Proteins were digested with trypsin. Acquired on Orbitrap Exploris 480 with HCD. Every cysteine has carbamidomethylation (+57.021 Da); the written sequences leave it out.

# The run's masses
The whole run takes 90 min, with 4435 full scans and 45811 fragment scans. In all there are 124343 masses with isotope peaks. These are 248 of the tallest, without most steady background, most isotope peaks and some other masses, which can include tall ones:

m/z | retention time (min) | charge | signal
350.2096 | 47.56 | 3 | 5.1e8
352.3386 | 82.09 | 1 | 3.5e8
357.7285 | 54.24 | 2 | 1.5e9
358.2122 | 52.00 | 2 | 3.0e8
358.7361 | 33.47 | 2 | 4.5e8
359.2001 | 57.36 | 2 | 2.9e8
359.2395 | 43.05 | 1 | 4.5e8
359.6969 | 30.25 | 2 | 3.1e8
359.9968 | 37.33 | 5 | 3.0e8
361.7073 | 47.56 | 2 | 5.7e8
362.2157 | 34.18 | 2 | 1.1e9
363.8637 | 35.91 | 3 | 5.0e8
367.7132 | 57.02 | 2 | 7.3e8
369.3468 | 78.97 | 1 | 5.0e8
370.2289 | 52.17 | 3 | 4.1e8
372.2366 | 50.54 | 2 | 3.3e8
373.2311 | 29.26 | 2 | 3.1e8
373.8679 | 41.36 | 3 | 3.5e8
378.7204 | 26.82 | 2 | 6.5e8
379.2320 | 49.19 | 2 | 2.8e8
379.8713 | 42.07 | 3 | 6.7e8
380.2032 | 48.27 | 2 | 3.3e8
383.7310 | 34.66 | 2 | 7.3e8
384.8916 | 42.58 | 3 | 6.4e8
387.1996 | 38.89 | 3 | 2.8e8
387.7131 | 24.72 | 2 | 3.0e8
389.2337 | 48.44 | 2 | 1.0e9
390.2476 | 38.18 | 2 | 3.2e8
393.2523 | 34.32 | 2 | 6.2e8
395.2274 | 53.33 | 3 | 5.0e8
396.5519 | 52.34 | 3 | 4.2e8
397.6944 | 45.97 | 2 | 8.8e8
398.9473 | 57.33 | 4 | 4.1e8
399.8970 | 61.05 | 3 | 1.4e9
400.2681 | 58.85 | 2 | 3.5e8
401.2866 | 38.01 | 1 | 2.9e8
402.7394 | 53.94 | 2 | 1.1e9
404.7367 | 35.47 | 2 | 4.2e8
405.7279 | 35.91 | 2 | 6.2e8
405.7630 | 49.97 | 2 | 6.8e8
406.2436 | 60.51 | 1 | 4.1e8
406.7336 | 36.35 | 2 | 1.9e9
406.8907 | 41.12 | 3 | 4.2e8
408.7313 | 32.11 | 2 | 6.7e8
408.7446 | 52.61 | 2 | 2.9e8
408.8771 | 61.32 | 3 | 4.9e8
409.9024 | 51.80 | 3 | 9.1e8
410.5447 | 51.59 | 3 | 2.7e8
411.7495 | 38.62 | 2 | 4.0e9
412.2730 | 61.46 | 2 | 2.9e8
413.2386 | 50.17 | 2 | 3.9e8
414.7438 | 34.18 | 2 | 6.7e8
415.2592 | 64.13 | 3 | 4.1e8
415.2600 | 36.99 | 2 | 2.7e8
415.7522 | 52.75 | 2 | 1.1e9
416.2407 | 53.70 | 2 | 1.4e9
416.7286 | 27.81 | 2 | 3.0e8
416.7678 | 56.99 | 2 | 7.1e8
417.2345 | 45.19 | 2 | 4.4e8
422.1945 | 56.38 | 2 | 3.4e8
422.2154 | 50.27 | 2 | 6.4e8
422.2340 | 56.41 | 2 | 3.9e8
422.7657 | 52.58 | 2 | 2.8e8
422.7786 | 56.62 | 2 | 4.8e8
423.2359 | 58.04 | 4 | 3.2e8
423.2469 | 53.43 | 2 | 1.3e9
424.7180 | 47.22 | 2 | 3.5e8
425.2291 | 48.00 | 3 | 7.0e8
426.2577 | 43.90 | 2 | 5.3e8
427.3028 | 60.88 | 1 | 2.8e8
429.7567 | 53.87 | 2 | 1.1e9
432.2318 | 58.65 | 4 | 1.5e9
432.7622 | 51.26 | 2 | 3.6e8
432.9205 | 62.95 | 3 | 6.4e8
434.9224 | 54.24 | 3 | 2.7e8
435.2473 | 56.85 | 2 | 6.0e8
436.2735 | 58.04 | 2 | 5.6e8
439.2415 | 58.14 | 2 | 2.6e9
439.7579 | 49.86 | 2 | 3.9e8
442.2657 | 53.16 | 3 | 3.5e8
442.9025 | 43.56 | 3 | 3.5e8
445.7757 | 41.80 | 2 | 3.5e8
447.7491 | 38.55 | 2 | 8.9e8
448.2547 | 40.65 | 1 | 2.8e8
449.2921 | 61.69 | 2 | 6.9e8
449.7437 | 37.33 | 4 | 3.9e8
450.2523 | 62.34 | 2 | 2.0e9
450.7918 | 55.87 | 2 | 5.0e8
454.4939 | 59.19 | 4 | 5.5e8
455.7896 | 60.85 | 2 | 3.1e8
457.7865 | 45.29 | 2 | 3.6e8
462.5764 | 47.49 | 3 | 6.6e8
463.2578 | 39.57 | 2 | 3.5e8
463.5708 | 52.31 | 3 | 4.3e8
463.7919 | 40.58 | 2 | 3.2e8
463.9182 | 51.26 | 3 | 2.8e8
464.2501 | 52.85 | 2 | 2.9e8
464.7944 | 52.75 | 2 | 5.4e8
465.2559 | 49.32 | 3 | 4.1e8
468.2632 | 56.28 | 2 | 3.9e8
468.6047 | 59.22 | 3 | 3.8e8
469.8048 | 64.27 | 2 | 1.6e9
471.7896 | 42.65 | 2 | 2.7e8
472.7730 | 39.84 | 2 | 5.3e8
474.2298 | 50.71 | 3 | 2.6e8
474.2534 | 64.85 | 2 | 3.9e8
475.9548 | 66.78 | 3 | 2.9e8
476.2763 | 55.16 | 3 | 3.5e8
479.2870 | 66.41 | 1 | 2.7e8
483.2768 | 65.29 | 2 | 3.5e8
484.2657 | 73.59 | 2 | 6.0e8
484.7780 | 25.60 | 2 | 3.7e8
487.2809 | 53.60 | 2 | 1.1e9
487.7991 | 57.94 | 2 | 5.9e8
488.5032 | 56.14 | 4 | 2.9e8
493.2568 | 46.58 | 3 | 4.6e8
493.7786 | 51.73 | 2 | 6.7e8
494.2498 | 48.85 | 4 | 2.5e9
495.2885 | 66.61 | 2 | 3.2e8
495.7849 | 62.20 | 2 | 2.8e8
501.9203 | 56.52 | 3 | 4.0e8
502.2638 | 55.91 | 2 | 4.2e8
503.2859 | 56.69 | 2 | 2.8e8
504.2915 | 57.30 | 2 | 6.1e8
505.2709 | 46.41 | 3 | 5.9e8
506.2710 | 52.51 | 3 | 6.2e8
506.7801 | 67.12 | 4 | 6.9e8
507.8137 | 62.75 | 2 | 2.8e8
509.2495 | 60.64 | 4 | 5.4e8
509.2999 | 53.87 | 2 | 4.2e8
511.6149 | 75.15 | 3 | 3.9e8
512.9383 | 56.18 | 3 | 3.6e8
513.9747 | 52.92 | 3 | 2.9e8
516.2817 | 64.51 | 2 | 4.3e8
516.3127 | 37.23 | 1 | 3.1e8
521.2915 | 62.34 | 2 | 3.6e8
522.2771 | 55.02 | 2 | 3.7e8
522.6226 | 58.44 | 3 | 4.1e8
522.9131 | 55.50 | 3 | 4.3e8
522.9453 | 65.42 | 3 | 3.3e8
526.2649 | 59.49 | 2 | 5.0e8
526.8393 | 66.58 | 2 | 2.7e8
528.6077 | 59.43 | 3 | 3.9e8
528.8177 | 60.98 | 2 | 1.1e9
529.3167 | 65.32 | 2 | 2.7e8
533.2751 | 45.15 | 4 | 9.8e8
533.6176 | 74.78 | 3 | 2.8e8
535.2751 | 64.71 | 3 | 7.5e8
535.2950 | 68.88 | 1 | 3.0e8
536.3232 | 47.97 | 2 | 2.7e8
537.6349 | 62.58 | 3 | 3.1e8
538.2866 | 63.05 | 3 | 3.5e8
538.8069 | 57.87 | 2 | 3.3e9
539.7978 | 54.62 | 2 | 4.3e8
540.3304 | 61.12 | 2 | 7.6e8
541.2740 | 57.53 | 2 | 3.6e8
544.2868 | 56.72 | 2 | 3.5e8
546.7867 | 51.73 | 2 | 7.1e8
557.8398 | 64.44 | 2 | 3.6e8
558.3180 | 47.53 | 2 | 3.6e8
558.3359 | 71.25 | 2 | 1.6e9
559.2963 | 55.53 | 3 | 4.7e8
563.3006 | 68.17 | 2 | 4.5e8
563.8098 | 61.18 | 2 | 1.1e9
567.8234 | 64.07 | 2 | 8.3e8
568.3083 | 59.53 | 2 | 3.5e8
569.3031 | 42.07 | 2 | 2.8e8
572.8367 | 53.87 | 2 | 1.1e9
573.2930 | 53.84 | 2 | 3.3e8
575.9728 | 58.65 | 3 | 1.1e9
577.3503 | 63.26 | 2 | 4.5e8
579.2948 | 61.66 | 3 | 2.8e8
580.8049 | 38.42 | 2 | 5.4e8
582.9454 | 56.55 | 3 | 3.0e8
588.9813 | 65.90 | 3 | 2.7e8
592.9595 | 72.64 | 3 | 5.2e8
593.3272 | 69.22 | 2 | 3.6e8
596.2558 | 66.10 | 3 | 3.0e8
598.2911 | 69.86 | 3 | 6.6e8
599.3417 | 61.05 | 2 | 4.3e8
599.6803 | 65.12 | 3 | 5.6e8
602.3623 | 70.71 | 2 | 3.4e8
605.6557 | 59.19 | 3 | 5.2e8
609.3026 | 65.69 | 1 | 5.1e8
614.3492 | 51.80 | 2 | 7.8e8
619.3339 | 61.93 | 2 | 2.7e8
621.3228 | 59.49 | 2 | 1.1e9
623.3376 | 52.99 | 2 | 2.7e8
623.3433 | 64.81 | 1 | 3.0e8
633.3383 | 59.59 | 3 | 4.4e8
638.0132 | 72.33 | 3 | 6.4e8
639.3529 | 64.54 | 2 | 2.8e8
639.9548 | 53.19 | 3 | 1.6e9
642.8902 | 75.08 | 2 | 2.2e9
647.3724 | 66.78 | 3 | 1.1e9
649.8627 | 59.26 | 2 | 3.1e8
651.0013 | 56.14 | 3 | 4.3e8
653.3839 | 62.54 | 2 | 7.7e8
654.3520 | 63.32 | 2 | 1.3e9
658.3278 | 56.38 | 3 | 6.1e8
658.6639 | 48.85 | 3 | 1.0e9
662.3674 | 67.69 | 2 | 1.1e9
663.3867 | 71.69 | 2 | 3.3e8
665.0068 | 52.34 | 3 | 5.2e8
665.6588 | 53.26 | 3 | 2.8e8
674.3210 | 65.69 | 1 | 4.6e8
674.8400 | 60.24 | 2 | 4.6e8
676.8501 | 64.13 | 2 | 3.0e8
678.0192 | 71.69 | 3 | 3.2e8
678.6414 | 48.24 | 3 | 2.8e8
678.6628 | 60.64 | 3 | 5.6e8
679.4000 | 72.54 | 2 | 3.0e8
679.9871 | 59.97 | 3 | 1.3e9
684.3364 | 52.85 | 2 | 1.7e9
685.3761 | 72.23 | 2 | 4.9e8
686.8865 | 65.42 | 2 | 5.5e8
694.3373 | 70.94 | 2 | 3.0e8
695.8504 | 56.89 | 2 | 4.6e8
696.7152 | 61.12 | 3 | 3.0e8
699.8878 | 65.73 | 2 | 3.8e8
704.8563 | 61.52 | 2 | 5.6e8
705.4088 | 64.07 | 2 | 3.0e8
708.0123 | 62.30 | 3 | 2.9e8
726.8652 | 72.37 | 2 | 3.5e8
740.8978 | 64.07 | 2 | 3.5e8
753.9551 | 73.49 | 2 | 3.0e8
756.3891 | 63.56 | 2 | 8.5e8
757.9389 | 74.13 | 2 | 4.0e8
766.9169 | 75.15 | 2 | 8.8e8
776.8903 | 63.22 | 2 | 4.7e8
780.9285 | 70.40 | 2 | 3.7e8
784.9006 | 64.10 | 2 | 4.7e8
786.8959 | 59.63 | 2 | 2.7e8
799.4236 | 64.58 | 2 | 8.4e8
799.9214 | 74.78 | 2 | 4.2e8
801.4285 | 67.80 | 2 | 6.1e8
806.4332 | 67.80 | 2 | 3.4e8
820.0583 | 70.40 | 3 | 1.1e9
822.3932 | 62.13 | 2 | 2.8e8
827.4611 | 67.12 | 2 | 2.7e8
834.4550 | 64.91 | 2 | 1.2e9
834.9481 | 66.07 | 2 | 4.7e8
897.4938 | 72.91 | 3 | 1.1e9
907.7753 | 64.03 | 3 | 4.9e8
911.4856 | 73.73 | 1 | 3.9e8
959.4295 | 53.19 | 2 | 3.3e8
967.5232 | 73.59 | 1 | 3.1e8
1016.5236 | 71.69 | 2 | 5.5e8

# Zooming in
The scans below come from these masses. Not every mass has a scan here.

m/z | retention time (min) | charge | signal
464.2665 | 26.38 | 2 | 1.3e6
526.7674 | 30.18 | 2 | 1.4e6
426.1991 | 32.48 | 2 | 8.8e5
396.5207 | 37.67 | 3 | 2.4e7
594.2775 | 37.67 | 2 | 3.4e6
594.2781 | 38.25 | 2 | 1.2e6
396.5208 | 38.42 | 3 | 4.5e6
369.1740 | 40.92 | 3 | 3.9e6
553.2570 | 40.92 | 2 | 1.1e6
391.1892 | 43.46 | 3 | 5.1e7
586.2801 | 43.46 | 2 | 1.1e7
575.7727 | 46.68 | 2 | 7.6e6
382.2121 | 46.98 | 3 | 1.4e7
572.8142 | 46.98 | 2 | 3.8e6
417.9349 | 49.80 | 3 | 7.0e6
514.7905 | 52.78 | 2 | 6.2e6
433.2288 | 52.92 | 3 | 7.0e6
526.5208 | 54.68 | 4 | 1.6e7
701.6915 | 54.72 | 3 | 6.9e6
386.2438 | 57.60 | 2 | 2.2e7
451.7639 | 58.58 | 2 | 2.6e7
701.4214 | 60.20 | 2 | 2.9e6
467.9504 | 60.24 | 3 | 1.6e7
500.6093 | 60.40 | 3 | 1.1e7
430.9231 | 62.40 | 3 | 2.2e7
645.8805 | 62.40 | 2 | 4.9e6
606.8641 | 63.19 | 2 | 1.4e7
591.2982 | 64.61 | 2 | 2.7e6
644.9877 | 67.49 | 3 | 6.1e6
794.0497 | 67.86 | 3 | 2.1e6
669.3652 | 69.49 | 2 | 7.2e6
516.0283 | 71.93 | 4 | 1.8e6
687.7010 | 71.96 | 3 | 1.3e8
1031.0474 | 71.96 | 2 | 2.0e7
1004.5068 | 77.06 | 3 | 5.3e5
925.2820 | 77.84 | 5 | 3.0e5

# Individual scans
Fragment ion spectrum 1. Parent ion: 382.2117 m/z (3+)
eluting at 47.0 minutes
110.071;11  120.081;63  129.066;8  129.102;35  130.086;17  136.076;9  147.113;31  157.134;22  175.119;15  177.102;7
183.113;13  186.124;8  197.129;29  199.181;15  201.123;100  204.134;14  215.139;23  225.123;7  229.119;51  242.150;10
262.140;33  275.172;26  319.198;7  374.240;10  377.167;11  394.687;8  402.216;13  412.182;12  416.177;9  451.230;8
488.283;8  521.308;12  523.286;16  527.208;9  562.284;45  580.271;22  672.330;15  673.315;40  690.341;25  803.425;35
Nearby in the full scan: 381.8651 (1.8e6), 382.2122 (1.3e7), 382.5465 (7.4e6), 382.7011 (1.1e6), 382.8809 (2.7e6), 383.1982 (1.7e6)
Fragment assignments: {"y1-H2O": 129.102, "y1-NH3": 130.086, "y1": 147.113, "internal GK": 186.124, "a2": 201.123, "b2": 229.119, "internal LQ": 242.150, "y2": 262.140, "y3": 377.167, "y7²⁺": 402.216, "internal GKDD": 416.177, "y5": 562.284, "y6-H2O": 672.330, "y6-NH3": 673.315, "y6": 690.341, "y7": 803.425}
Candidate peptides: {"IDLLQGKDDK": "99%"}

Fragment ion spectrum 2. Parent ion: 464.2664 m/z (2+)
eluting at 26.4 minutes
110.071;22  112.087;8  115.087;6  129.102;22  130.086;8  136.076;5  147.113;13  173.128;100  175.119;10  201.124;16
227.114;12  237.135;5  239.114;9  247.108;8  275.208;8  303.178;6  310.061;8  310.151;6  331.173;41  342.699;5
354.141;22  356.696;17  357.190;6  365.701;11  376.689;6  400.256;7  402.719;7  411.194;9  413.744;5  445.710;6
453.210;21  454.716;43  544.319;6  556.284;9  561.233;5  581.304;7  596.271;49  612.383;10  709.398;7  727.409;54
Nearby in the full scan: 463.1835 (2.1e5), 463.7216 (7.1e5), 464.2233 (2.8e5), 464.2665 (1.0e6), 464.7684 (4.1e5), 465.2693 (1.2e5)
Fragment assignments: {"H immonium": 110.071, "y1-H2O": 129.102, "y1-NH3": 130.086, "y1": 147.113, "a2": 173.128, "b2": 201.124, "y2": 275.208, "internal DTH": 354.141, "y7²⁺": 413.744, "internal VDTH": 453.210, "y5": 612.383, "y6-H2O": 709.398, "y6": 727.409}
Candidate peptides: {"TVDTHVKK": "99%"}

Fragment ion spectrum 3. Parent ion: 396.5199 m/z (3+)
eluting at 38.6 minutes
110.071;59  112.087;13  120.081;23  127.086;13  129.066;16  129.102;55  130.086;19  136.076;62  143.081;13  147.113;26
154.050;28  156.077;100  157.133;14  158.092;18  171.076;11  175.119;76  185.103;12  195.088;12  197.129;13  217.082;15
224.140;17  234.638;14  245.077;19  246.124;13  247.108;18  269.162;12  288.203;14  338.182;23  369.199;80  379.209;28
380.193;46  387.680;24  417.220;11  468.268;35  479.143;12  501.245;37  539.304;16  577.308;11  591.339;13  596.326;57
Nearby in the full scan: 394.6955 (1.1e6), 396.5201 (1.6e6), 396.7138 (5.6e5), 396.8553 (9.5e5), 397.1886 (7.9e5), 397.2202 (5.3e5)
Fragment assignments: {"H immonium": 110.071, "R-NH3 immonium": 112.087, "y1-NH3": 158.092, "b2-CH4SO": 171.076, "y1": 175.119, "y3²⁺": 185.103, "y4²⁺": 234.638, "y3": 369.199, "y4": 468.268, "b4": 479.143, "y5": 539.304, "y6": 596.326}
Candidate peptides: {"SM(+15.99)DEIGAVGHR": "99%"}

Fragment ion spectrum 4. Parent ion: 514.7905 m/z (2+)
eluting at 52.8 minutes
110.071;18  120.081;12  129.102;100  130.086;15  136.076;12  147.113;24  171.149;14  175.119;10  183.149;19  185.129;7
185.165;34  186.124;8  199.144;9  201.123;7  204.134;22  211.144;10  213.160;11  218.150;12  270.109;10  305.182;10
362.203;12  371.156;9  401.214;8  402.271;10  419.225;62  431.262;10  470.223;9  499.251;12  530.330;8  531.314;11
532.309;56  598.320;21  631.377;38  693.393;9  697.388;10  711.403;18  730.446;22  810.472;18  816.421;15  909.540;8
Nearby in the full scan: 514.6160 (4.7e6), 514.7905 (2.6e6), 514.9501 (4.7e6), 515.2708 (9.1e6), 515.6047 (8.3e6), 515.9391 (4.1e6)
Fragment assignments: {"y1": 175.119, "a2": 185.165, "b2": 213.160, "b5": 499.251, "y4": 530.330, "y7": 816.421}
Candidate peptides: {"VLDNGELLR": "35%", "something else": "65%"}

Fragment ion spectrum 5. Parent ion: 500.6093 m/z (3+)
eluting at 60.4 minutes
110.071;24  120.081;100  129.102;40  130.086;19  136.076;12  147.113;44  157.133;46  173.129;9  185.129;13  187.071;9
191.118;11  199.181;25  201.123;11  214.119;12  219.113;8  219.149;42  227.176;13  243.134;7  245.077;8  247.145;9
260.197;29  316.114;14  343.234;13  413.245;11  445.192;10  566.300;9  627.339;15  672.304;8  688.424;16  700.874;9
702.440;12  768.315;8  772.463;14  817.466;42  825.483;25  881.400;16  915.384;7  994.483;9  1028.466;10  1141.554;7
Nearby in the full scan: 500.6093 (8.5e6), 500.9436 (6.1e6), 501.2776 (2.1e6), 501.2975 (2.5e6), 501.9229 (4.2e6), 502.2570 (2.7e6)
Fragment assignments: {"H immonium": 110.071, "F immonium": 120.081, "y1-H2O": 129.102, "y1-NH3": 130.086, "y1": 147.113, "internal AD": 187.071, "internal FA-CO": 191.118, "internal LI-CO": 199.181, "internal FA": 219.113, "a2": 219.149, "internal LI": 227.176, "internal EI": 243.134, "internal DE": 245.077, "b2": 247.145, "y2": 260.197, "internal ADE": 316.114, "y7²⁺": 413.245, "y11²⁺": 627.339, "y6": 688.424, "y12²⁺": 700.874, "y7": 825.483}
Candidate peptides: {"VFADEIHSDLILK": "99%"}

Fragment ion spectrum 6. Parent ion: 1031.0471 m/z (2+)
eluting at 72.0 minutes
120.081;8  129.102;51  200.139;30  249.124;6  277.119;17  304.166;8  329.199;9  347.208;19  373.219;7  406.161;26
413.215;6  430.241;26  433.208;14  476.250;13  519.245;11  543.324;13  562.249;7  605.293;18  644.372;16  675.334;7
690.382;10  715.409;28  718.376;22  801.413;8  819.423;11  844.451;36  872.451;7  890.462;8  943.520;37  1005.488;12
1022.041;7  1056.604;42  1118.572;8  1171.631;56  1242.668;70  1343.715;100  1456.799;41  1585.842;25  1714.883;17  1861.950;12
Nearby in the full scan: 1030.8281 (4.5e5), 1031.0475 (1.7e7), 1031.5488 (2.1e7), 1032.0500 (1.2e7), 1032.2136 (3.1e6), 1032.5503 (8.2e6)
Fragment assignments: {"F immonium": 120.081, "b2": 200.139, "internal FE-CO": 249.124, "internal FE": 277.119, "b3-H2O": 329.199, "b3": 347.208, "y3": 373.219, "internal FEE": 406.161, "y4-NH3": 413.215, "y4": 430.241, "b4": 476.250, "internal FEEL": 519.245, "y5": 543.324, "b5": 605.293, "y6": 644.372, "a6": 690.382, "y7": 715.409, "b6": 718.376, "b7-H2O": 801.413, "b7": 819.423, "y8": 844.451, "b8-H2O": 872.451, "b8": 890.462, "y9": 943.520, "b9": 1005.488, "precursor-H2O²⁺": 1022.041, "y10": 1056.604, "b10": 1118.572, "y11": 1171.631, "y12": 1242.668, "y13": 1343.715, "y14": 1456.799, "y15": 1585.842, "y16": 1714.883, "y17": 1861.950}
Candidate peptides: {"AKFEELTADLVEATLGPTR": "99%"}

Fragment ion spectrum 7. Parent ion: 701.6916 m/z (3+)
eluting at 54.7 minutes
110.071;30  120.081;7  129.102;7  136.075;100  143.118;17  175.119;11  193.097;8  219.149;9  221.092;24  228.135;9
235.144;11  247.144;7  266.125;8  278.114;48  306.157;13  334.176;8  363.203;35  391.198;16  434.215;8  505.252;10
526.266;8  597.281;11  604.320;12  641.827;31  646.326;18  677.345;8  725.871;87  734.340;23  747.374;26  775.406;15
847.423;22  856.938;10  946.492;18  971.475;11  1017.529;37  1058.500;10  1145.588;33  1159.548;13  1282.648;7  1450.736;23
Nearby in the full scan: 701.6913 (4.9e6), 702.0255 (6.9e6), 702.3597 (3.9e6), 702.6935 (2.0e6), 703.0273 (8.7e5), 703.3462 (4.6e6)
Fragment assignments: {"H immonium": 110.071, "Y immonium": 136.075, "y1": 175.119, "a2": 193.097, "b2": 221.092, "internal GGI": 228.135, "internal HQ": 266.125, "b3": 278.114, "y2": 306.157, "internal GIY": 334.176, "a4": 363.203, "b4": 391.198, "internal PAHQ": 434.215, "internal PAHQA": 505.252, "y4": 597.281, "internal PAHQAV": 604.320, "y10²⁺": 641.827, "y11²⁺": 677.345, "y12²⁺": 725.871, "y5": 734.340, "y13²⁺": 775.406, "y6": 847.423, "y14²⁺": 856.938, "y7": 946.492, "y8": 1017.529, "y9": 1145.588, "y10": 1282.648, "y12": 1450.736}
Candidate peptides: {"YGGIYVPAHQAVIHQYMR": "99%"}

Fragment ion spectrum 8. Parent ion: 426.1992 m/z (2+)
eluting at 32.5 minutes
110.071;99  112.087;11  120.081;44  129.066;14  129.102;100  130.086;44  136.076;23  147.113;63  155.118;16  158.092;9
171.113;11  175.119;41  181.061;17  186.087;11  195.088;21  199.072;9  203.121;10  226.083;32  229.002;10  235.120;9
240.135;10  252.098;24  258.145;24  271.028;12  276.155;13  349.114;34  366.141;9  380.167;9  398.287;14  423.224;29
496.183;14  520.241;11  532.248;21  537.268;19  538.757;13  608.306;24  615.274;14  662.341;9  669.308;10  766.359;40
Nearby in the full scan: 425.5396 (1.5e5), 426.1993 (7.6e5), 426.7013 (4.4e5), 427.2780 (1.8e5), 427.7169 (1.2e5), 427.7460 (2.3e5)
Fragment assignments: {"F immonium": 120.081, "y1-H2O": 129.102, "y1-NH3": 130.086, "y1": 147.113, "b2-H2O": 226.083, "y2-H2O": 258.145, "y2": 276.155, "y3": 423.224, "y4-NH3": 520.241, "y4": 537.268, "y5": 608.306}
Candidate peptides: {"ENANFEK": "99%"}

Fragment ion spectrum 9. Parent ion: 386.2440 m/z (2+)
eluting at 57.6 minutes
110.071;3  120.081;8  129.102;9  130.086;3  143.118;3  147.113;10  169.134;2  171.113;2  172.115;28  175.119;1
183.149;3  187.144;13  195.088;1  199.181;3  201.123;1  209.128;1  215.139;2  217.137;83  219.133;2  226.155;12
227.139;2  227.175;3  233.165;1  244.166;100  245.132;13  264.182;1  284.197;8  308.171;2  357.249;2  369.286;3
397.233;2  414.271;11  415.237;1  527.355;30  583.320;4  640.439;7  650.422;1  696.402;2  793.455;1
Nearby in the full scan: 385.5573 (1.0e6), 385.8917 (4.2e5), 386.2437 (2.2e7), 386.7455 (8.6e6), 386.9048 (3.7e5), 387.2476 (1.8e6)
Fragment assignments: {"y1-H2O": 129.102, "y1-NH3": 130.086, "internal IG-CO": 143.118, "y1": 147.113, "internal IG": 171.113, "internal II-CO": 199.181, "a2": 217.137, "y2-H2O": 226.155, "y2-NH3": 227.139, "internal II": 227.175, "y2": 244.166, "b2": 245.132, "y5²⁺": 264.182, "internal IIG": 284.197, "y3": 357.249, "y4": 414.271, "b4": 415.237, "y5": 527.355, "y6": 640.439}
Candidate peptides: {"MIIGIPK": "99%"}

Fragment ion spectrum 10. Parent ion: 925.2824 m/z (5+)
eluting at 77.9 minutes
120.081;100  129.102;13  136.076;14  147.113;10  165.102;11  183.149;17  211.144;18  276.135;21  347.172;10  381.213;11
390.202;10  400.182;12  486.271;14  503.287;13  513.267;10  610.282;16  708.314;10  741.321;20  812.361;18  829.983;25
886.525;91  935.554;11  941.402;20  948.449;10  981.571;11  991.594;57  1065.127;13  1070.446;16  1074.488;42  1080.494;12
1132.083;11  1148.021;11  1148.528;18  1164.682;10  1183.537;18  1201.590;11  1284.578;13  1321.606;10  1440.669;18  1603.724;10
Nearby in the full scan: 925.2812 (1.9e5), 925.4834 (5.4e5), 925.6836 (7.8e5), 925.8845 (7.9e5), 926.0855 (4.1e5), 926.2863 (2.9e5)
Fragment assignments: {"F immonium": 120.081, "y1-H2O": 129.102, "Y immonium": 136.076, "y1": 147.113, "internal PL-CO": 183.149, "internal PL": 211.144, "internal FQ": 276.135, "internal FQA": 347.172, "y3": 381.213, "b4": 400.182, "internal PIFQ": 486.271, "b5": 513.267, "y5": 610.282, "internal PFYHY": 708.314, "y6": 741.321, "y7": 812.361, "b15²⁺": 829.983, "b16²⁺": 886.525, "y8": 941.402, "b9": 981.571, "b18²⁺": 991.594, "b19²⁺": 1065.127, "y9": 1070.446, "y18²⁺": 1074.488, "y19²⁺": 1148.021, "y19²⁺ M+1": 1148.528, "b21²⁺": 1164.682, "y10": 1183.537, "y11": 1284.578, "y13": 1440.669, "y14": 1603.724}
Candidate peptides: {"VNDAIQLKVPDRVPLIPIFQAFPFYHYGVTLEEAMNDYAK": "99%"}

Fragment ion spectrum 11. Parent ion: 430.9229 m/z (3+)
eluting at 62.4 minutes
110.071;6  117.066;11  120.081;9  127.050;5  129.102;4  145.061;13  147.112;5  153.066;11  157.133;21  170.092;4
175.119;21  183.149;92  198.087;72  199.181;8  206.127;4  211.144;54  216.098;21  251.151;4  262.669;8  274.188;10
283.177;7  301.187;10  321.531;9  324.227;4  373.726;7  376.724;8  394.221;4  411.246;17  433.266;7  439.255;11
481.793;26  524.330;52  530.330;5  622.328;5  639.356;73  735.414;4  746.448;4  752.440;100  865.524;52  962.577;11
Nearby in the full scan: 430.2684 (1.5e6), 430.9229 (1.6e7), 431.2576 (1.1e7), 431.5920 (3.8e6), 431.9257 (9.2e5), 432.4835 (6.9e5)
Fragment assignments: {"H immonium": 110.071, "a2": 117.066, "b2-H2O": 127.050, "b2": 145.061, "y1": 175.119, "internal IP-CO": 183.149, "b3-H2O": 198.087, "y3²⁺": 206.127, "internal IP": 211.144, "b3": 216.098, "internal LH": 251.151, "y4²⁺": 262.669, "y2": 274.188, "internal IPL": 324.227, "y6²⁺": 376.724, "y3-NH3": 394.221, "y3": 411.246, "y7²⁺": 433.266, "internal PLID": 439.255, "y8²⁺": 481.793, "y4": 524.330, "y5-NH3": 622.328, "y5": 639.356, "y6-NH3": 735.414, "y6": 752.440, "y7": 865.524, "y8": 962.577}
Candidate peptides: {"GSAIPLIDLHVR": "99%"}

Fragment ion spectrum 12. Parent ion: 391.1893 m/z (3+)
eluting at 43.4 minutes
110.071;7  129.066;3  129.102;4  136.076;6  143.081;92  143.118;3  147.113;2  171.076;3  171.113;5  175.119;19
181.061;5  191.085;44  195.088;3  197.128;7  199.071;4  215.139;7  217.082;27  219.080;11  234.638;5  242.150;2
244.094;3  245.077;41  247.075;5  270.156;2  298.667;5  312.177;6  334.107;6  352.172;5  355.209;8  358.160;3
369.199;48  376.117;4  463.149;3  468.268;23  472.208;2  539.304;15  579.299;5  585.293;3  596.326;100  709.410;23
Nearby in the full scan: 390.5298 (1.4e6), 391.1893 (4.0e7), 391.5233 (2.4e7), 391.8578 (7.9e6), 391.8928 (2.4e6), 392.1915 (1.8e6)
Relative to scan 3, the neutral mass is about 15.99 Da lighter. Recurring here: that scan's y1, y3, y4, y4²⁺, y5 and y6. Shifted by that mass: that scan's b4 to 463.149.
Fragment assignments: {"H immonium": 110.071, "internal GA": 129.066, "internal IG-CO": 143.118, "internal IG": 171.113, "y1": 175.119, "a2": 191.085, "internal GH": 195.088, "internal DE-CO": 217.082, "b2": 219.080, "y4²⁺": 234.638, "internal IGA": 242.150, "internal DE": 245.077, "internal MD": 247.075, "y5²⁺": 270.156, "y6²⁺": 298.667, "y2": 312.177, "b3": 334.107, "y3-NH3": 352.172, "y7²⁺": 355.209, "internal DEI": 358.160, "y3": 369.199, "internal MDE": 376.117, "b4": 463.149, "y4": 468.268, "y5": 539.304, "y6-NH3": 579.299, "y6": 596.326, "y7": 709.410}
Candidate peptides: {"SMDEIGAVGHR": "99%"}

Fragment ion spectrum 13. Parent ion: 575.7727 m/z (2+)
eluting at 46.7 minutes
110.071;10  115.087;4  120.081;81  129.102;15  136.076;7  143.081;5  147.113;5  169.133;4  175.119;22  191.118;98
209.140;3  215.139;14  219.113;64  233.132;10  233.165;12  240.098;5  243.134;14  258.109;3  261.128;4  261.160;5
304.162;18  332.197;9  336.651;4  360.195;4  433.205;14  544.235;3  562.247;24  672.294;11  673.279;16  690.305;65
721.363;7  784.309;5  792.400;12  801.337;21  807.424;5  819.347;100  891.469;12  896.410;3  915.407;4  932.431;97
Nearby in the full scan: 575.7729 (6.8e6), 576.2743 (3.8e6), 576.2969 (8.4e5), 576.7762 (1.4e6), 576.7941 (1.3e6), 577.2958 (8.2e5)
Fragment assignments: {"F immonium": 120.081, "y1": 175.119, "a2": 191.118, "internal LE-CO": 215.139, "b2": 219.113, "internal FL-CO": 233.165, "internal EQ-H2O": 240.098, "internal LE": 243.134, "internal EQ": 258.109, "internal FL": 261.160, "y2": 304.162, "b3": 332.197, "y5-H2O²⁺": 336.651, "y3": 433.205, "y4-H2O": 544.235, "y4": 562.247, "y5-H2O": 672.294, "y5-NH3": 673.279, "y5": 690.305, "y6-H2O": 801.337, "y6": 819.347, "y7-NH3": 915.407, "y7": 932.431}
Candidate peptides: {"AFLEQEEER": "99%"}

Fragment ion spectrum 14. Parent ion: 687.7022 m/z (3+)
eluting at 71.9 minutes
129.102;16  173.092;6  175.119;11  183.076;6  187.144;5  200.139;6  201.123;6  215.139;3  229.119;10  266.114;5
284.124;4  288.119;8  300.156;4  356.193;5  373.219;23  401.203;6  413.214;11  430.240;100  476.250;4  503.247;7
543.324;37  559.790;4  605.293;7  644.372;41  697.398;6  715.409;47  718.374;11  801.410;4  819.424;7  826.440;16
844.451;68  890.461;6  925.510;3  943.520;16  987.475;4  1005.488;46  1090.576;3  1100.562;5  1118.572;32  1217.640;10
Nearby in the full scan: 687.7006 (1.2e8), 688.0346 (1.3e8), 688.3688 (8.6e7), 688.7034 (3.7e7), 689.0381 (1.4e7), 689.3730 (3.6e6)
Same neutral mass as scan 6, in a different charge state and at about the same time. Shared peaks include scan 6's b10, y3, y4, y5, y6, y7, y8 and y9.
Fragment assignments: {"internal TA": 173.092, "y1": 175.119, "internal LT-CO": 187.144, "b2": 200.139, "internal DL-CO": 201.123, "internal LT": 215.139, "internal DL": 229.119, "internal TAD": 288.119, "internal ADL": 300.156, "y3-NH3": 356.193, "y3": 373.219, "internal LTAD": 401.203, "y4-NH3": 413.214, "y4": 430.240, "b4": 476.250, "b9²⁺": 503.247, "y5": 543.324, "b10²⁺": 559.790, "b5": 605.293, "y6": 644.372, "y7-H2O": 697.398, "y7": 715.409, "b6": 718.374, "b7-H2O": 801.410, "b7": 819.424, "y8-H2O": 826.440, "y8": 844.451, "b8": 890.461, "y9-H2O": 925.510, "y9": 943.520, "b9-H2O": 987.475, "b9": 1005.488, "a10": 1090.576, "b10-H2O": 1100.562, "b10": 1118.572, "b11": 1217.640}
Candidate peptides: {"AKFEELTADLVEATLGPTR": "98%"}

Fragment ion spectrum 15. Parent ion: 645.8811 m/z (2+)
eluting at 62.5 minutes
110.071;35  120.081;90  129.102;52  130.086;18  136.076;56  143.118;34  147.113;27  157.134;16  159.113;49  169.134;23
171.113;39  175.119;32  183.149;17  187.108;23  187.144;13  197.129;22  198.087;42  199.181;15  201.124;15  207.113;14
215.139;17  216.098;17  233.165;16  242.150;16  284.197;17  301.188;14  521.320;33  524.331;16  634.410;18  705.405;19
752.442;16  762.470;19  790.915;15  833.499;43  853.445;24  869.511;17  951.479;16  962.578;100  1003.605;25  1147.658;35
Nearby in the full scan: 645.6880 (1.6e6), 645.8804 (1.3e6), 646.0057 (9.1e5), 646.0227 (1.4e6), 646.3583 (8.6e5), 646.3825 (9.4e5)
Same neutral mass as scan 11, at another charge and at about the same time. Shared peaks include scan 11's b3, y1, y4, y6 and y8.
Fragment assignments: {"H immonium": 110.071, "y1": 175.119, "b3-H2O": 198.087, "b3": 216.098, "y4": 524.331, "y6": 752.442, "y8": 962.578}
Candidate peptides: {"GSAIPLIDLHVR": "90%"}

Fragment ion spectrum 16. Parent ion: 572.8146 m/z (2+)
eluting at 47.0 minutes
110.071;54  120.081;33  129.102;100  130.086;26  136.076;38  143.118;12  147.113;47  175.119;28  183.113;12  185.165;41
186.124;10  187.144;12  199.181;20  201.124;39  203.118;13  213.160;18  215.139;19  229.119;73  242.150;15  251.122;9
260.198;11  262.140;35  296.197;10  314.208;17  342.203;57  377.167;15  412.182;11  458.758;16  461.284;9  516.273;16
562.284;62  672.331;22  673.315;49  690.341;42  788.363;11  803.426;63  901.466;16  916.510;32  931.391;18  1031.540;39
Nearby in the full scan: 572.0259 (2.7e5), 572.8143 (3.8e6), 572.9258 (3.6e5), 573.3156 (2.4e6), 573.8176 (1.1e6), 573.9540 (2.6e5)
The same neutral mass as scan 1, at another charge and at about the same time. Shared peaks include scan 1's b2, y1, y2, y3, y5, y6 and y7.
Fragment assignments: {"y1-H2O": 129.102, "y1-NH3": 130.086, "y1": 147.113, "internal GK": 186.124, "a2": 201.124, "b2": 229.119, "internal LQ": 242.150, "y2": 262.140, "a3": 314.208, "b3": 342.203, "y3": 377.167, "y8²⁺": 458.758, "y9²⁺": 516.273, "y5": 562.284, "y6-H2O": 672.331, "y6-NH3": 673.315, "y6": 690.341, "y7": 803.426, "y8": 916.510, "y9": 1031.540}
Candidate peptides: {"IDLLQGKDDK": "99%"}

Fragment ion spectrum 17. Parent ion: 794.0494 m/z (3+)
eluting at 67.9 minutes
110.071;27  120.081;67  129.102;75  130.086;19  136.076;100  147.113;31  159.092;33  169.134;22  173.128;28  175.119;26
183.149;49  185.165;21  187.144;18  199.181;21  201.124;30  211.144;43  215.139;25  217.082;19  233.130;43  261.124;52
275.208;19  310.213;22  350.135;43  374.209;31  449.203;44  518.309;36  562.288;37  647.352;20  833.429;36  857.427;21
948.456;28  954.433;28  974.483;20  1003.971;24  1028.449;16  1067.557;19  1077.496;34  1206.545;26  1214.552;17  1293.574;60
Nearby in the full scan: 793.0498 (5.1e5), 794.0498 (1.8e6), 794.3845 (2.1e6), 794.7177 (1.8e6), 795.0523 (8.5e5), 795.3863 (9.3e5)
Fragment assignments: {"y1-H2O": 129.102, "y1-NH3": 130.086, "Y immonium": 136.076, "y1": 147.113, "W immonium": 159.092, "internal SI-CO": 173.128, "internal PI-CO": 183.149, "internal SI": 201.124, "internal PI": 211.144, "internal SE": 217.082, "a2": 233.130, "b2": 261.124, "y2": 275.208, "internal PIV": 310.213, "b3": 374.209, "y4": 518.309, "y5": 647.352, "y6": 833.429, "y7": 948.456, "y16²⁺": 954.433, "b9": 974.483, "y17²⁺": 1003.971, "y8": 1077.496, "y9": 1206.545, "y10": 1293.574}
Candidate peptides: {"YPIVSIEDGLSEEDWEGWKK": "99%"}

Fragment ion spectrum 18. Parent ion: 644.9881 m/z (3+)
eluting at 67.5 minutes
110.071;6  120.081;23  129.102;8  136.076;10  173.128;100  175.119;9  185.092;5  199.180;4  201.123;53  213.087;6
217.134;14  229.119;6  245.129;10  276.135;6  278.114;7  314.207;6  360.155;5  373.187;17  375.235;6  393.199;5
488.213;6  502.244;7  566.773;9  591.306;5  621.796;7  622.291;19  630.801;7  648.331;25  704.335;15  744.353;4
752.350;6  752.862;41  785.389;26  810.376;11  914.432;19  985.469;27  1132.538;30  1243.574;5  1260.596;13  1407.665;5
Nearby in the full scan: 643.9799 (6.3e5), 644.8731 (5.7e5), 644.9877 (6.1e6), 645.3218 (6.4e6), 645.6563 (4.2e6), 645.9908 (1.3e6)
Fragment assignments: {"H immonium": 110.071, "F immonium": 120.081, "a2": 173.128, "y1": 175.119, "internal DP-CO": 185.092, "b2": 201.123, "internal DP": 213.087, "internal PF-CO": 217.134, "internal ID": 229.119, "internal PF": 245.129, "internal FQ": 276.135, "b3": 314.207, "internal DPF": 360.155, "internal PFQ": 373.187, "y3": 375.235, "y7²⁺": 393.199, "internal DPFQ": 488.213, "y10²⁺": 566.773, "y5": 591.306, "y11-H2O²⁺": 621.796, "y11-NH3²⁺": 622.291, "y11²⁺": 630.801, "y6": 648.331, "y12²⁺": 704.335, "y13-NH3²⁺": 744.353, "y13²⁺": 752.862, "y7": 785.389, "y14²⁺": 810.376, "y8": 914.432, "y9": 985.469, "y10": 1132.538, "y11-NH3": 1243.574, "y11": 1260.596, "y12": 1407.665}
Candidate peptides: {"SLIDPFQFAEHGSESIR": "99%"}

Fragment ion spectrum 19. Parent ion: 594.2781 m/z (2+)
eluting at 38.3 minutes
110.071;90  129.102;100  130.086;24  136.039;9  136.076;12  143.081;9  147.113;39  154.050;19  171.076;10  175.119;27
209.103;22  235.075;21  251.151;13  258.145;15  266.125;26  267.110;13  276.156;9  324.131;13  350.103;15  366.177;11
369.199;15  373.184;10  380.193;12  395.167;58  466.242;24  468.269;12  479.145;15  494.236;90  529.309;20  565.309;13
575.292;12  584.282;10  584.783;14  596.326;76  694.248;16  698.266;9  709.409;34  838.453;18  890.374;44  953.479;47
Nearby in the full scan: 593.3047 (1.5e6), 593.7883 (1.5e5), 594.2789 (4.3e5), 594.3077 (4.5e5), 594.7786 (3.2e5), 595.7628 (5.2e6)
Same neutral mass as scan 3, in a different charge state and at about the same time. Recurring here: scan 3's b4, y1, y3, y4 and y6.
Fragment assignments: {"H immonium": 110.071, "b2-CH4SO": 171.076, "y1": 175.119, "b2": 235.075, "b3": 350.103, "y3": 369.199, "y4": 468.269, "b4": 479.145, "y6": 596.326, "y7": 709.409, "y8": 838.453, "y9": 953.479}
Candidate peptides: {"SM(+15.99)DEIGAVGHR": "99%"}

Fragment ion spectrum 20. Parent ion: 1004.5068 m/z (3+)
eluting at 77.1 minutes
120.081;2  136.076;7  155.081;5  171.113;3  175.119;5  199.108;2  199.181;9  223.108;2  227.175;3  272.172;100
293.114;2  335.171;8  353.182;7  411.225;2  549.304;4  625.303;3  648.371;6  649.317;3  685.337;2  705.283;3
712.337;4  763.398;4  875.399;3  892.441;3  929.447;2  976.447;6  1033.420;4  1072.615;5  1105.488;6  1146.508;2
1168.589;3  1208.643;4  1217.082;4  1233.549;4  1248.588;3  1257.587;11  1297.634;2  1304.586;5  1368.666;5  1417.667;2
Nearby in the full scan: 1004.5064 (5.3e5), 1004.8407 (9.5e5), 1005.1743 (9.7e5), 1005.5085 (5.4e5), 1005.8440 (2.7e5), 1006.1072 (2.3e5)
Fragment assignments: no ion series assigned
Candidate peptides: no confident match

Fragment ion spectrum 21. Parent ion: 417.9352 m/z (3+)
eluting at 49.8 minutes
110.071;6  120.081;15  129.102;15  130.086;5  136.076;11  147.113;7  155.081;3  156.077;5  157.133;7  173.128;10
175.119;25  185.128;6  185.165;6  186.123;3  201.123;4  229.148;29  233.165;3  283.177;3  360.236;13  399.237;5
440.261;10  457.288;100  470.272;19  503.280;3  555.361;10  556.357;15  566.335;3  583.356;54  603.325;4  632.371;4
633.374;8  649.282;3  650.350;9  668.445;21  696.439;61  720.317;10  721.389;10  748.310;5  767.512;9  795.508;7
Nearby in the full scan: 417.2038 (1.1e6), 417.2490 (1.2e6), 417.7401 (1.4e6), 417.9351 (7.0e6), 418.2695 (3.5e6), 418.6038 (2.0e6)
Fragment assignments: {"internal PG": 155.081, "internal AL-CO": 157.133, "y1": 175.119, "internal AL": 185.128, "internal GK": 186.123, "y4²⁺": 229.148, "b5-H2O²⁺": 283.177, "y3": 360.236, "b3": 399.237, "y4-NH3": 440.261, "y4": 457.288, "b4": 470.272, "a5": 555.361, "y5": 556.357, "b5-NH3": 566.335, "b5": 583.356, "a6": 668.445, "b6": 696.439, "a7": 767.512, "b7": 795.508}
Candidate peptides: {"RLEALLVPGKR": "99%"}

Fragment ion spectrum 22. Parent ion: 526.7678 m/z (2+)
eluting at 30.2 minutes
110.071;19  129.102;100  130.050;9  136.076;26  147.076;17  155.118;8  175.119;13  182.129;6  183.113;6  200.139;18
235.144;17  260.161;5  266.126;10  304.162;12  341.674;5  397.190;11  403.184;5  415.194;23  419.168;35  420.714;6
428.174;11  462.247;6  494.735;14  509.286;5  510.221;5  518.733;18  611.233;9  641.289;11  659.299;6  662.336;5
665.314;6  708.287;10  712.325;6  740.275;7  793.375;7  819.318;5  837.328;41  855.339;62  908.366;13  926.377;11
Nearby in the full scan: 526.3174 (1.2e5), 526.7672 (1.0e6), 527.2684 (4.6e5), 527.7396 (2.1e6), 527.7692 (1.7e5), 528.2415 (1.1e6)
Fragment assignments: {"H immonium": 110.071, "y1-NH3": 130.050, "Y immonium": 136.076, "y1": 147.076, "a2": 235.144, "y2": 260.161, "b6²⁺": 397.190, "y5": 662.336, "b5": 665.314, "b6": 793.375}
Candidate peptides: {"VYQHHQLQ": "60%", "something else": "40%"}

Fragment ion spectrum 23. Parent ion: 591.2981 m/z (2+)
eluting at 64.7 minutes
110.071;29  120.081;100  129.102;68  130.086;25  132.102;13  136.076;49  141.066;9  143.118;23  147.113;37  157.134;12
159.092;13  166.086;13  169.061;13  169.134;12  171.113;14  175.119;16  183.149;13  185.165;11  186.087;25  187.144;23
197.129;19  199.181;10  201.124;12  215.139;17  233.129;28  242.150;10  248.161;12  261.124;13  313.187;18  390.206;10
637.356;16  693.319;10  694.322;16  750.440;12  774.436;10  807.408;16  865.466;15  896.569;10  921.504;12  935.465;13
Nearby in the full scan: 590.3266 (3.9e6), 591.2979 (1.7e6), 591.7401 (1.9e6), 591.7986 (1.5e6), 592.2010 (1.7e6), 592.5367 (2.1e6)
Fragment assignments: {"F immonium": 120.081, "y1-H2O": 129.102, "y1-NH3": 130.086, "y1": 147.113, "b2-NH3": 169.061, "b2": 186.087, "y2": 248.161, "y5": 637.356, "y6": 750.440, "y7": 865.466}
Candidate peptides: {"ANMDIFELTK": "99%"}

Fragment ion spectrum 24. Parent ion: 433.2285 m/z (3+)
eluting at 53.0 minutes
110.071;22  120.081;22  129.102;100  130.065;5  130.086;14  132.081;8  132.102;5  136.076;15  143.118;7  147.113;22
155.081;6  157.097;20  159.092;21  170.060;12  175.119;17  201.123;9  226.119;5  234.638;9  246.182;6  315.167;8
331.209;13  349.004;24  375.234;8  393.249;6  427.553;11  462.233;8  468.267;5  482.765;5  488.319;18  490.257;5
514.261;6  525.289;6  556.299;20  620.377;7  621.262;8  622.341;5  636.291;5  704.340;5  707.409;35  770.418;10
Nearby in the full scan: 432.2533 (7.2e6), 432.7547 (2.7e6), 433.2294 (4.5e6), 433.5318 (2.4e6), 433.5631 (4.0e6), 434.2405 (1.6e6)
Fragment assignments: {"H immonium": 110.071, "F immonium": 120.081, "W immonium": 159.092, "y1": 175.119, "y4²⁺": 234.638, "y3": 331.209, "precursor-NH3³⁺": 427.553, "y4": 468.267, "y8²⁺": 482.765, "b3": 490.257, "y5": 525.289, "y9²⁺": 556.299, "y6": 622.341}
Candidate peptides: {"WFRWPGHGVR": "99%"}

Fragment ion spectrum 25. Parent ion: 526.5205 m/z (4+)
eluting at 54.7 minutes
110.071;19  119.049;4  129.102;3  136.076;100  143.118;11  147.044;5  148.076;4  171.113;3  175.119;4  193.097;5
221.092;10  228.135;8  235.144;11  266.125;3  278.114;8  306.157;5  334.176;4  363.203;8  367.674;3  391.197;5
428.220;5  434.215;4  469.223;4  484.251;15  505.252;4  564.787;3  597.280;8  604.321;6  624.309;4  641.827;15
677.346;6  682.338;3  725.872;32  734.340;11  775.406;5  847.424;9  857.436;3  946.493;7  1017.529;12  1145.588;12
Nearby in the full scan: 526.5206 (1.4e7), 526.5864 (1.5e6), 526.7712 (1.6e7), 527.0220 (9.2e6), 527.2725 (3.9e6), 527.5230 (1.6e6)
Same neutral mass as scan 7, at another charge and at about the same time. Shared peaks include scan 7's y6, y7, y8, y9, y10²⁺, y11²⁺, y12²⁺ and y13²⁺.
Fragment assignments: {"H immonium": 110.071, "Y immonium": 136.076, "internal GI-CO": 143.118, "internal GI": 171.113, "y1": 175.119, "a2": 193.097, "b2": 221.092, "internal GGI": 228.135, "internal HQ": 266.125, "b3": 278.114, "y2": 306.157, "internal GIY": 334.176, "a4": 363.203, "y5²⁺": 367.674, "b4": 391.197, "y10³⁺": 428.220, "internal PAHQ": 434.215, "y3": 469.223, "y12³⁺": 484.251, "internal PAHQA": 505.252, "y9-NH3²⁺": 564.787, "y4": 597.280, "internal PAHQAV": 604.321, "y10²⁺": 641.827, "y11²⁺": 677.346, "y12²⁺": 725.872, "y5": 734.340, "y13²⁺": 775.406, "y6": 847.424, "y7": 946.493, "y8": 1017.529, "y9": 1145.588}
Candidate peptides: {"YGGIYVPAHQAVIHQYMR": "99%"}

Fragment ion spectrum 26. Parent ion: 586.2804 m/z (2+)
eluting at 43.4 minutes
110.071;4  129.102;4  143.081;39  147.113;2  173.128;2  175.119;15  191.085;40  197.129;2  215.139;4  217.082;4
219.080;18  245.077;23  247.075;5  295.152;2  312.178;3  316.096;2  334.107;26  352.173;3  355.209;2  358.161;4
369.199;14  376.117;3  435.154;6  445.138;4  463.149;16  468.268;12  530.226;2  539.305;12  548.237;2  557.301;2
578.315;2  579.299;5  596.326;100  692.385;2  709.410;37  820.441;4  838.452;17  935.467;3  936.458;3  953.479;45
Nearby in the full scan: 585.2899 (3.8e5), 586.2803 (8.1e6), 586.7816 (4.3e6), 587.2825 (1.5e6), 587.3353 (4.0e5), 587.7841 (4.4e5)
The same neutral mass as scan 12, in a different charge state and at about the same time. Recurring here: scan 12's y1, y2, y3, y4, y5, y6, y7 and y7²⁺.
Fragment assignments: {"H immonium": 110.071, "y1": 175.119, "a2": 191.085, "internal DE-CO": 217.082, "b2": 219.080, "internal DE": 245.077, "internal MD": 247.075, "y2-NH3": 295.152, "y2": 312.178, "b3-H2O": 316.096, "b3": 334.107, "y3-NH3": 352.173, "y7²⁺": 355.209, "internal DEI": 358.161, "y3": 369.199, "internal MDE": 376.117, "a4": 435.154, "b4-H2O": 445.138, "b4": 463.149, "y4": 468.268, "y5": 539.305, "y6-NH3": 579.299, "y6": 596.326, "y7-NH3": 692.385, "y7": 709.410, "y8-H2O": 820.441, "y8": 838.452, "y9-H2O": 935.467, "y9-NH3": 936.458, "y9": 953.479}
Candidate peptides: {"SMDEIGAVGHR": "99%"}

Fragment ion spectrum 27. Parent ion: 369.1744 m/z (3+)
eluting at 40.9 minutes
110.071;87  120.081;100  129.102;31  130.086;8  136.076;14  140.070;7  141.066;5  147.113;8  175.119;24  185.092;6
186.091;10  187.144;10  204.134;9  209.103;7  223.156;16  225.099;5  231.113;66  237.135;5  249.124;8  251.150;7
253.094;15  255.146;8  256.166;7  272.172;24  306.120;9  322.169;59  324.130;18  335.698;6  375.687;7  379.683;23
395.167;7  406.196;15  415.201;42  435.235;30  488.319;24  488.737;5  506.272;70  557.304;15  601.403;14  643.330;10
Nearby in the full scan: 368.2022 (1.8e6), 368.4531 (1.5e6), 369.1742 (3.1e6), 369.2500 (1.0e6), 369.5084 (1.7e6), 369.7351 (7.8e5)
Fragment assignments: {"H immonium": 110.071, "F immonium": 120.081, "Y immonium": 136.076, "y1": 175.119, "internal HA": 209.103, "internal DH-CO": 225.099, "a2": 249.124, "internal DH": 253.094, "y2-NH3": 255.146, "y2": 272.172, "y5²⁺": 322.169, "internal ADH": 324.130, "y6²⁺": 379.683, "internal ADHA": 395.167, "y7-H2O²⁺": 406.196, "y7²⁺": 415.201, "y3": 435.235, "y8²⁺": 488.737, "y4": 506.272, "y5": 643.330}
Candidate peptides: {"EFADHAYPR": "99%"}

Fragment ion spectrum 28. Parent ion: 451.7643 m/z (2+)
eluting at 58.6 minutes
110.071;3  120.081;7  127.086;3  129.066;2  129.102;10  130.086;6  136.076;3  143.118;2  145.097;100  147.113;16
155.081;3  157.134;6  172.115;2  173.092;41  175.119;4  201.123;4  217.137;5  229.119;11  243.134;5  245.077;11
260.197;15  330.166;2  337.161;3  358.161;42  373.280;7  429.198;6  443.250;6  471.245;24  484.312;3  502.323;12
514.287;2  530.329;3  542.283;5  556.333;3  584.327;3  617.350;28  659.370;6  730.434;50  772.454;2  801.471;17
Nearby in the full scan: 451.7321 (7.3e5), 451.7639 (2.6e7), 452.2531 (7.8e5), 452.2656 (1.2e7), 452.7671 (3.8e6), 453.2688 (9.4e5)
Fragment assignments: {"y1-H2O": 129.102, "y1-NH3": 130.086, "a2": 145.097, "y1": 147.113, "b2-H2O": 155.081, "b2": 173.092, "internal LD-CO": 201.123, "internal LD": 229.119, "internal EL": 243.134, "internal DE": 245.077, "y2": 260.197, "internal LDE": 358.161, "y3": 373.280, "internal ALDE": 429.198, "precursor-NH3²⁺": 443.250, "internal LDEL": 471.245, "y4-H2O": 484.312, "y4": 502.323, "y5": 617.350, "y6": 730.434, "y7": 801.471}
Candidate peptides: {"TALDELIK": "99%"}

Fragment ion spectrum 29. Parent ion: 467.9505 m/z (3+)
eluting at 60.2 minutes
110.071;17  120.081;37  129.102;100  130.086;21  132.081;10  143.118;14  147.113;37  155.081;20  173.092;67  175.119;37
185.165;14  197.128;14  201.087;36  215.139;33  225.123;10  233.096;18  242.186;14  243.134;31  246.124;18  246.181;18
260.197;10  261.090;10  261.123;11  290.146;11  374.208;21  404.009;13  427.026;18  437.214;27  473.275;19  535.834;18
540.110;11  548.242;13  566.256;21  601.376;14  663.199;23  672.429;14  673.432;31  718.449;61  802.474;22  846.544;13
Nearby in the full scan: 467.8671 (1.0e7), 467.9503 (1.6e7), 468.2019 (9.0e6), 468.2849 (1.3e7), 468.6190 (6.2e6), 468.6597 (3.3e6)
Fragment assignments: {"y1-H2O": 129.102, "y1-NH3": 130.086, "y1": 147.113, "a2": 173.092, "b2": 201.087, "y2": 246.181, "internal PYL": 374.208, "internal PYLV": 473.275, "y9-H2O²⁺": 535.834, "y10²⁺": 601.376, "y6": 718.449, "y7": 846.544}
Candidate peptides: {"AEIELKPYLVVK": "90%"}

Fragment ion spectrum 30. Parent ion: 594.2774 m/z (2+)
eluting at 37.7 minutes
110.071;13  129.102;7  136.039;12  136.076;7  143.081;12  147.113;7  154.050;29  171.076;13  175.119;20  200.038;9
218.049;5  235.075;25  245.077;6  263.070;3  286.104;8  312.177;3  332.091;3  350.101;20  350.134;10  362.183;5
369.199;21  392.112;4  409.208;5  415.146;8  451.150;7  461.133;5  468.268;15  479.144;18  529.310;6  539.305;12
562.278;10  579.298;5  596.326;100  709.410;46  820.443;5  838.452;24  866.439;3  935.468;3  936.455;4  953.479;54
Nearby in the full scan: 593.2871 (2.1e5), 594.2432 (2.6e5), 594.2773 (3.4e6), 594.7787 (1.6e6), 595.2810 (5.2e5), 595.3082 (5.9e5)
The same precursor as scan 19. The peaks in common include scan 19's b4, y1, y3, y4, y6, y7, y8 and y9.
Fragment assignments: {"H immonium": 110.071, "b2-CH4SO": 171.076, "y1": 175.119, "b2": 235.075, "internal DE": 245.077, "internal M(+15.99)D": 263.070, "b3-CH4SO": 286.104, "y2": 312.177, "b3-H2O": 332.091, "b3": 350.101, "y3": 369.199, "internal M(+15.99)DE": 392.112, "b4-CH4SO": 415.146, "a4": 451.150, "b4-H2O": 461.133, "y4": 468.268, "b4": 479.144, "y5": 539.305, "precursor-CH4SO²⁺": 562.278, "y6-NH3": 579.298, "y6": 596.326, "y7": 709.410, "y8-H2O": 820.443, "y8": 838.452, "y9-H2O": 935.468, "y9-NH3": 936.455, "y9": 953.479}
Candidate peptides: {"SM(+15.99)DEIGAVGHR": "99%"}

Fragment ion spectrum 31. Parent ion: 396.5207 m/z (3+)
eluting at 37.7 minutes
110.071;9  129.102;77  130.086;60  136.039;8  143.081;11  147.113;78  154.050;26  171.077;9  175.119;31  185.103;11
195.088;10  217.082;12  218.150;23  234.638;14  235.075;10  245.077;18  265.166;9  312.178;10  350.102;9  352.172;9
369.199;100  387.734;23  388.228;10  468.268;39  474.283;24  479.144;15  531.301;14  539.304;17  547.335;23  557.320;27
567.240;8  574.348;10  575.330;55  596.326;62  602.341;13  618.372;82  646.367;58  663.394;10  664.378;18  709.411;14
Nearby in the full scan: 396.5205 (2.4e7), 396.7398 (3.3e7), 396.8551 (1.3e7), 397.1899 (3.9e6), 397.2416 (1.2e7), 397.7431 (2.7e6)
Same neutral mass as scan 30, in a different charge state and at about the same time. Shared peaks include scan 30's b4, y1, y2, y3, y4, y5, y6 and y7.
Fragment assignments: {"H immonium": 110.071, "b2-CH4SO": 171.077, "y1": 175.119, "y3²⁺": 185.103, "y4²⁺": 234.638, "b2": 235.075, "y2": 312.178, "b3": 350.102, "y3-NH3": 352.172, "y3": 369.199, "y4": 468.268, "b4": 479.144, "y5": 539.304, "y6": 596.326, "y7": 709.411}
Candidate peptides: {"SM(+15.99)DEIGAVGHR": "99%"}

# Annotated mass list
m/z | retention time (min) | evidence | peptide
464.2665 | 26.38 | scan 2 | TVDTHVKK
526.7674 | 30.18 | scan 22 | VYQHHQLQ (uncertain)
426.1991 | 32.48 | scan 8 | ENANFEK
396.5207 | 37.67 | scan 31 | SM(+15.99)DEIGAVGHR
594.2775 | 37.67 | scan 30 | SM(+15.99)DEIGAVGHR
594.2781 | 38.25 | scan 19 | SM(+15.99)DEIGAVGHR
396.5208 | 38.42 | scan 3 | SM(+15.99)DEIGAVGHR
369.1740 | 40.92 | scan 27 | EFADHAYPR
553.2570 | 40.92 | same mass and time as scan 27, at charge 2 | EFADHAYPR
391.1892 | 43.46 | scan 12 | SMDEIGAVGHR
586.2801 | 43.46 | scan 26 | SMDEIGAVGHR
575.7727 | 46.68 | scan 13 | AFLEQEEER
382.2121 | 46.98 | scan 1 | IDLLQGKDDK
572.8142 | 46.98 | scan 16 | IDLLQGKDDK
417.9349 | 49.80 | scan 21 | RLEALLVPGKR
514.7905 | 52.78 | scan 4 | VLDNGELLR (only a guess)
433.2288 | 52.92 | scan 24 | WFRWPGHGVR
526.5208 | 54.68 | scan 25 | YGGIYVPAHQAVIHQYMR
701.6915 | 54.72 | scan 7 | YGGIYVPAHQAVIHQYMR
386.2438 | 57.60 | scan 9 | MIIGIPK
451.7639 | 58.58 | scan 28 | TALDELIK
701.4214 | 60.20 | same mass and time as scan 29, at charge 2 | AEIELKPYLVVK
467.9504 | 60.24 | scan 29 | AEIELKPYLVVK
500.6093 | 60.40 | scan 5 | VFADEIHSDLILK
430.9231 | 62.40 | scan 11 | GSAIPLIDLHVR
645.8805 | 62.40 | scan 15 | GSAIPLIDLHVR
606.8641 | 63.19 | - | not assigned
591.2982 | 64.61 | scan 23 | ANMDIFELTK
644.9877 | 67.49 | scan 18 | SLIDPFQFAEHGSESIR
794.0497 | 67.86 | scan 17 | YPIVSIEDGLSEEDWEGWKK
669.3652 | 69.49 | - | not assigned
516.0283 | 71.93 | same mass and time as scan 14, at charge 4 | AKFEELTADLVEATLGPTR
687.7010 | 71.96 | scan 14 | AKFEELTADLVEATLGPTR
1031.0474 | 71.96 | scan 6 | AKFEELTADLVEATLGPTR
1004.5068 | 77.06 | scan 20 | not assigned
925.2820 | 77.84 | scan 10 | VNDAIQLKVPDRVPLIPIFQAFPFYHYGVTLEEAMNDYAK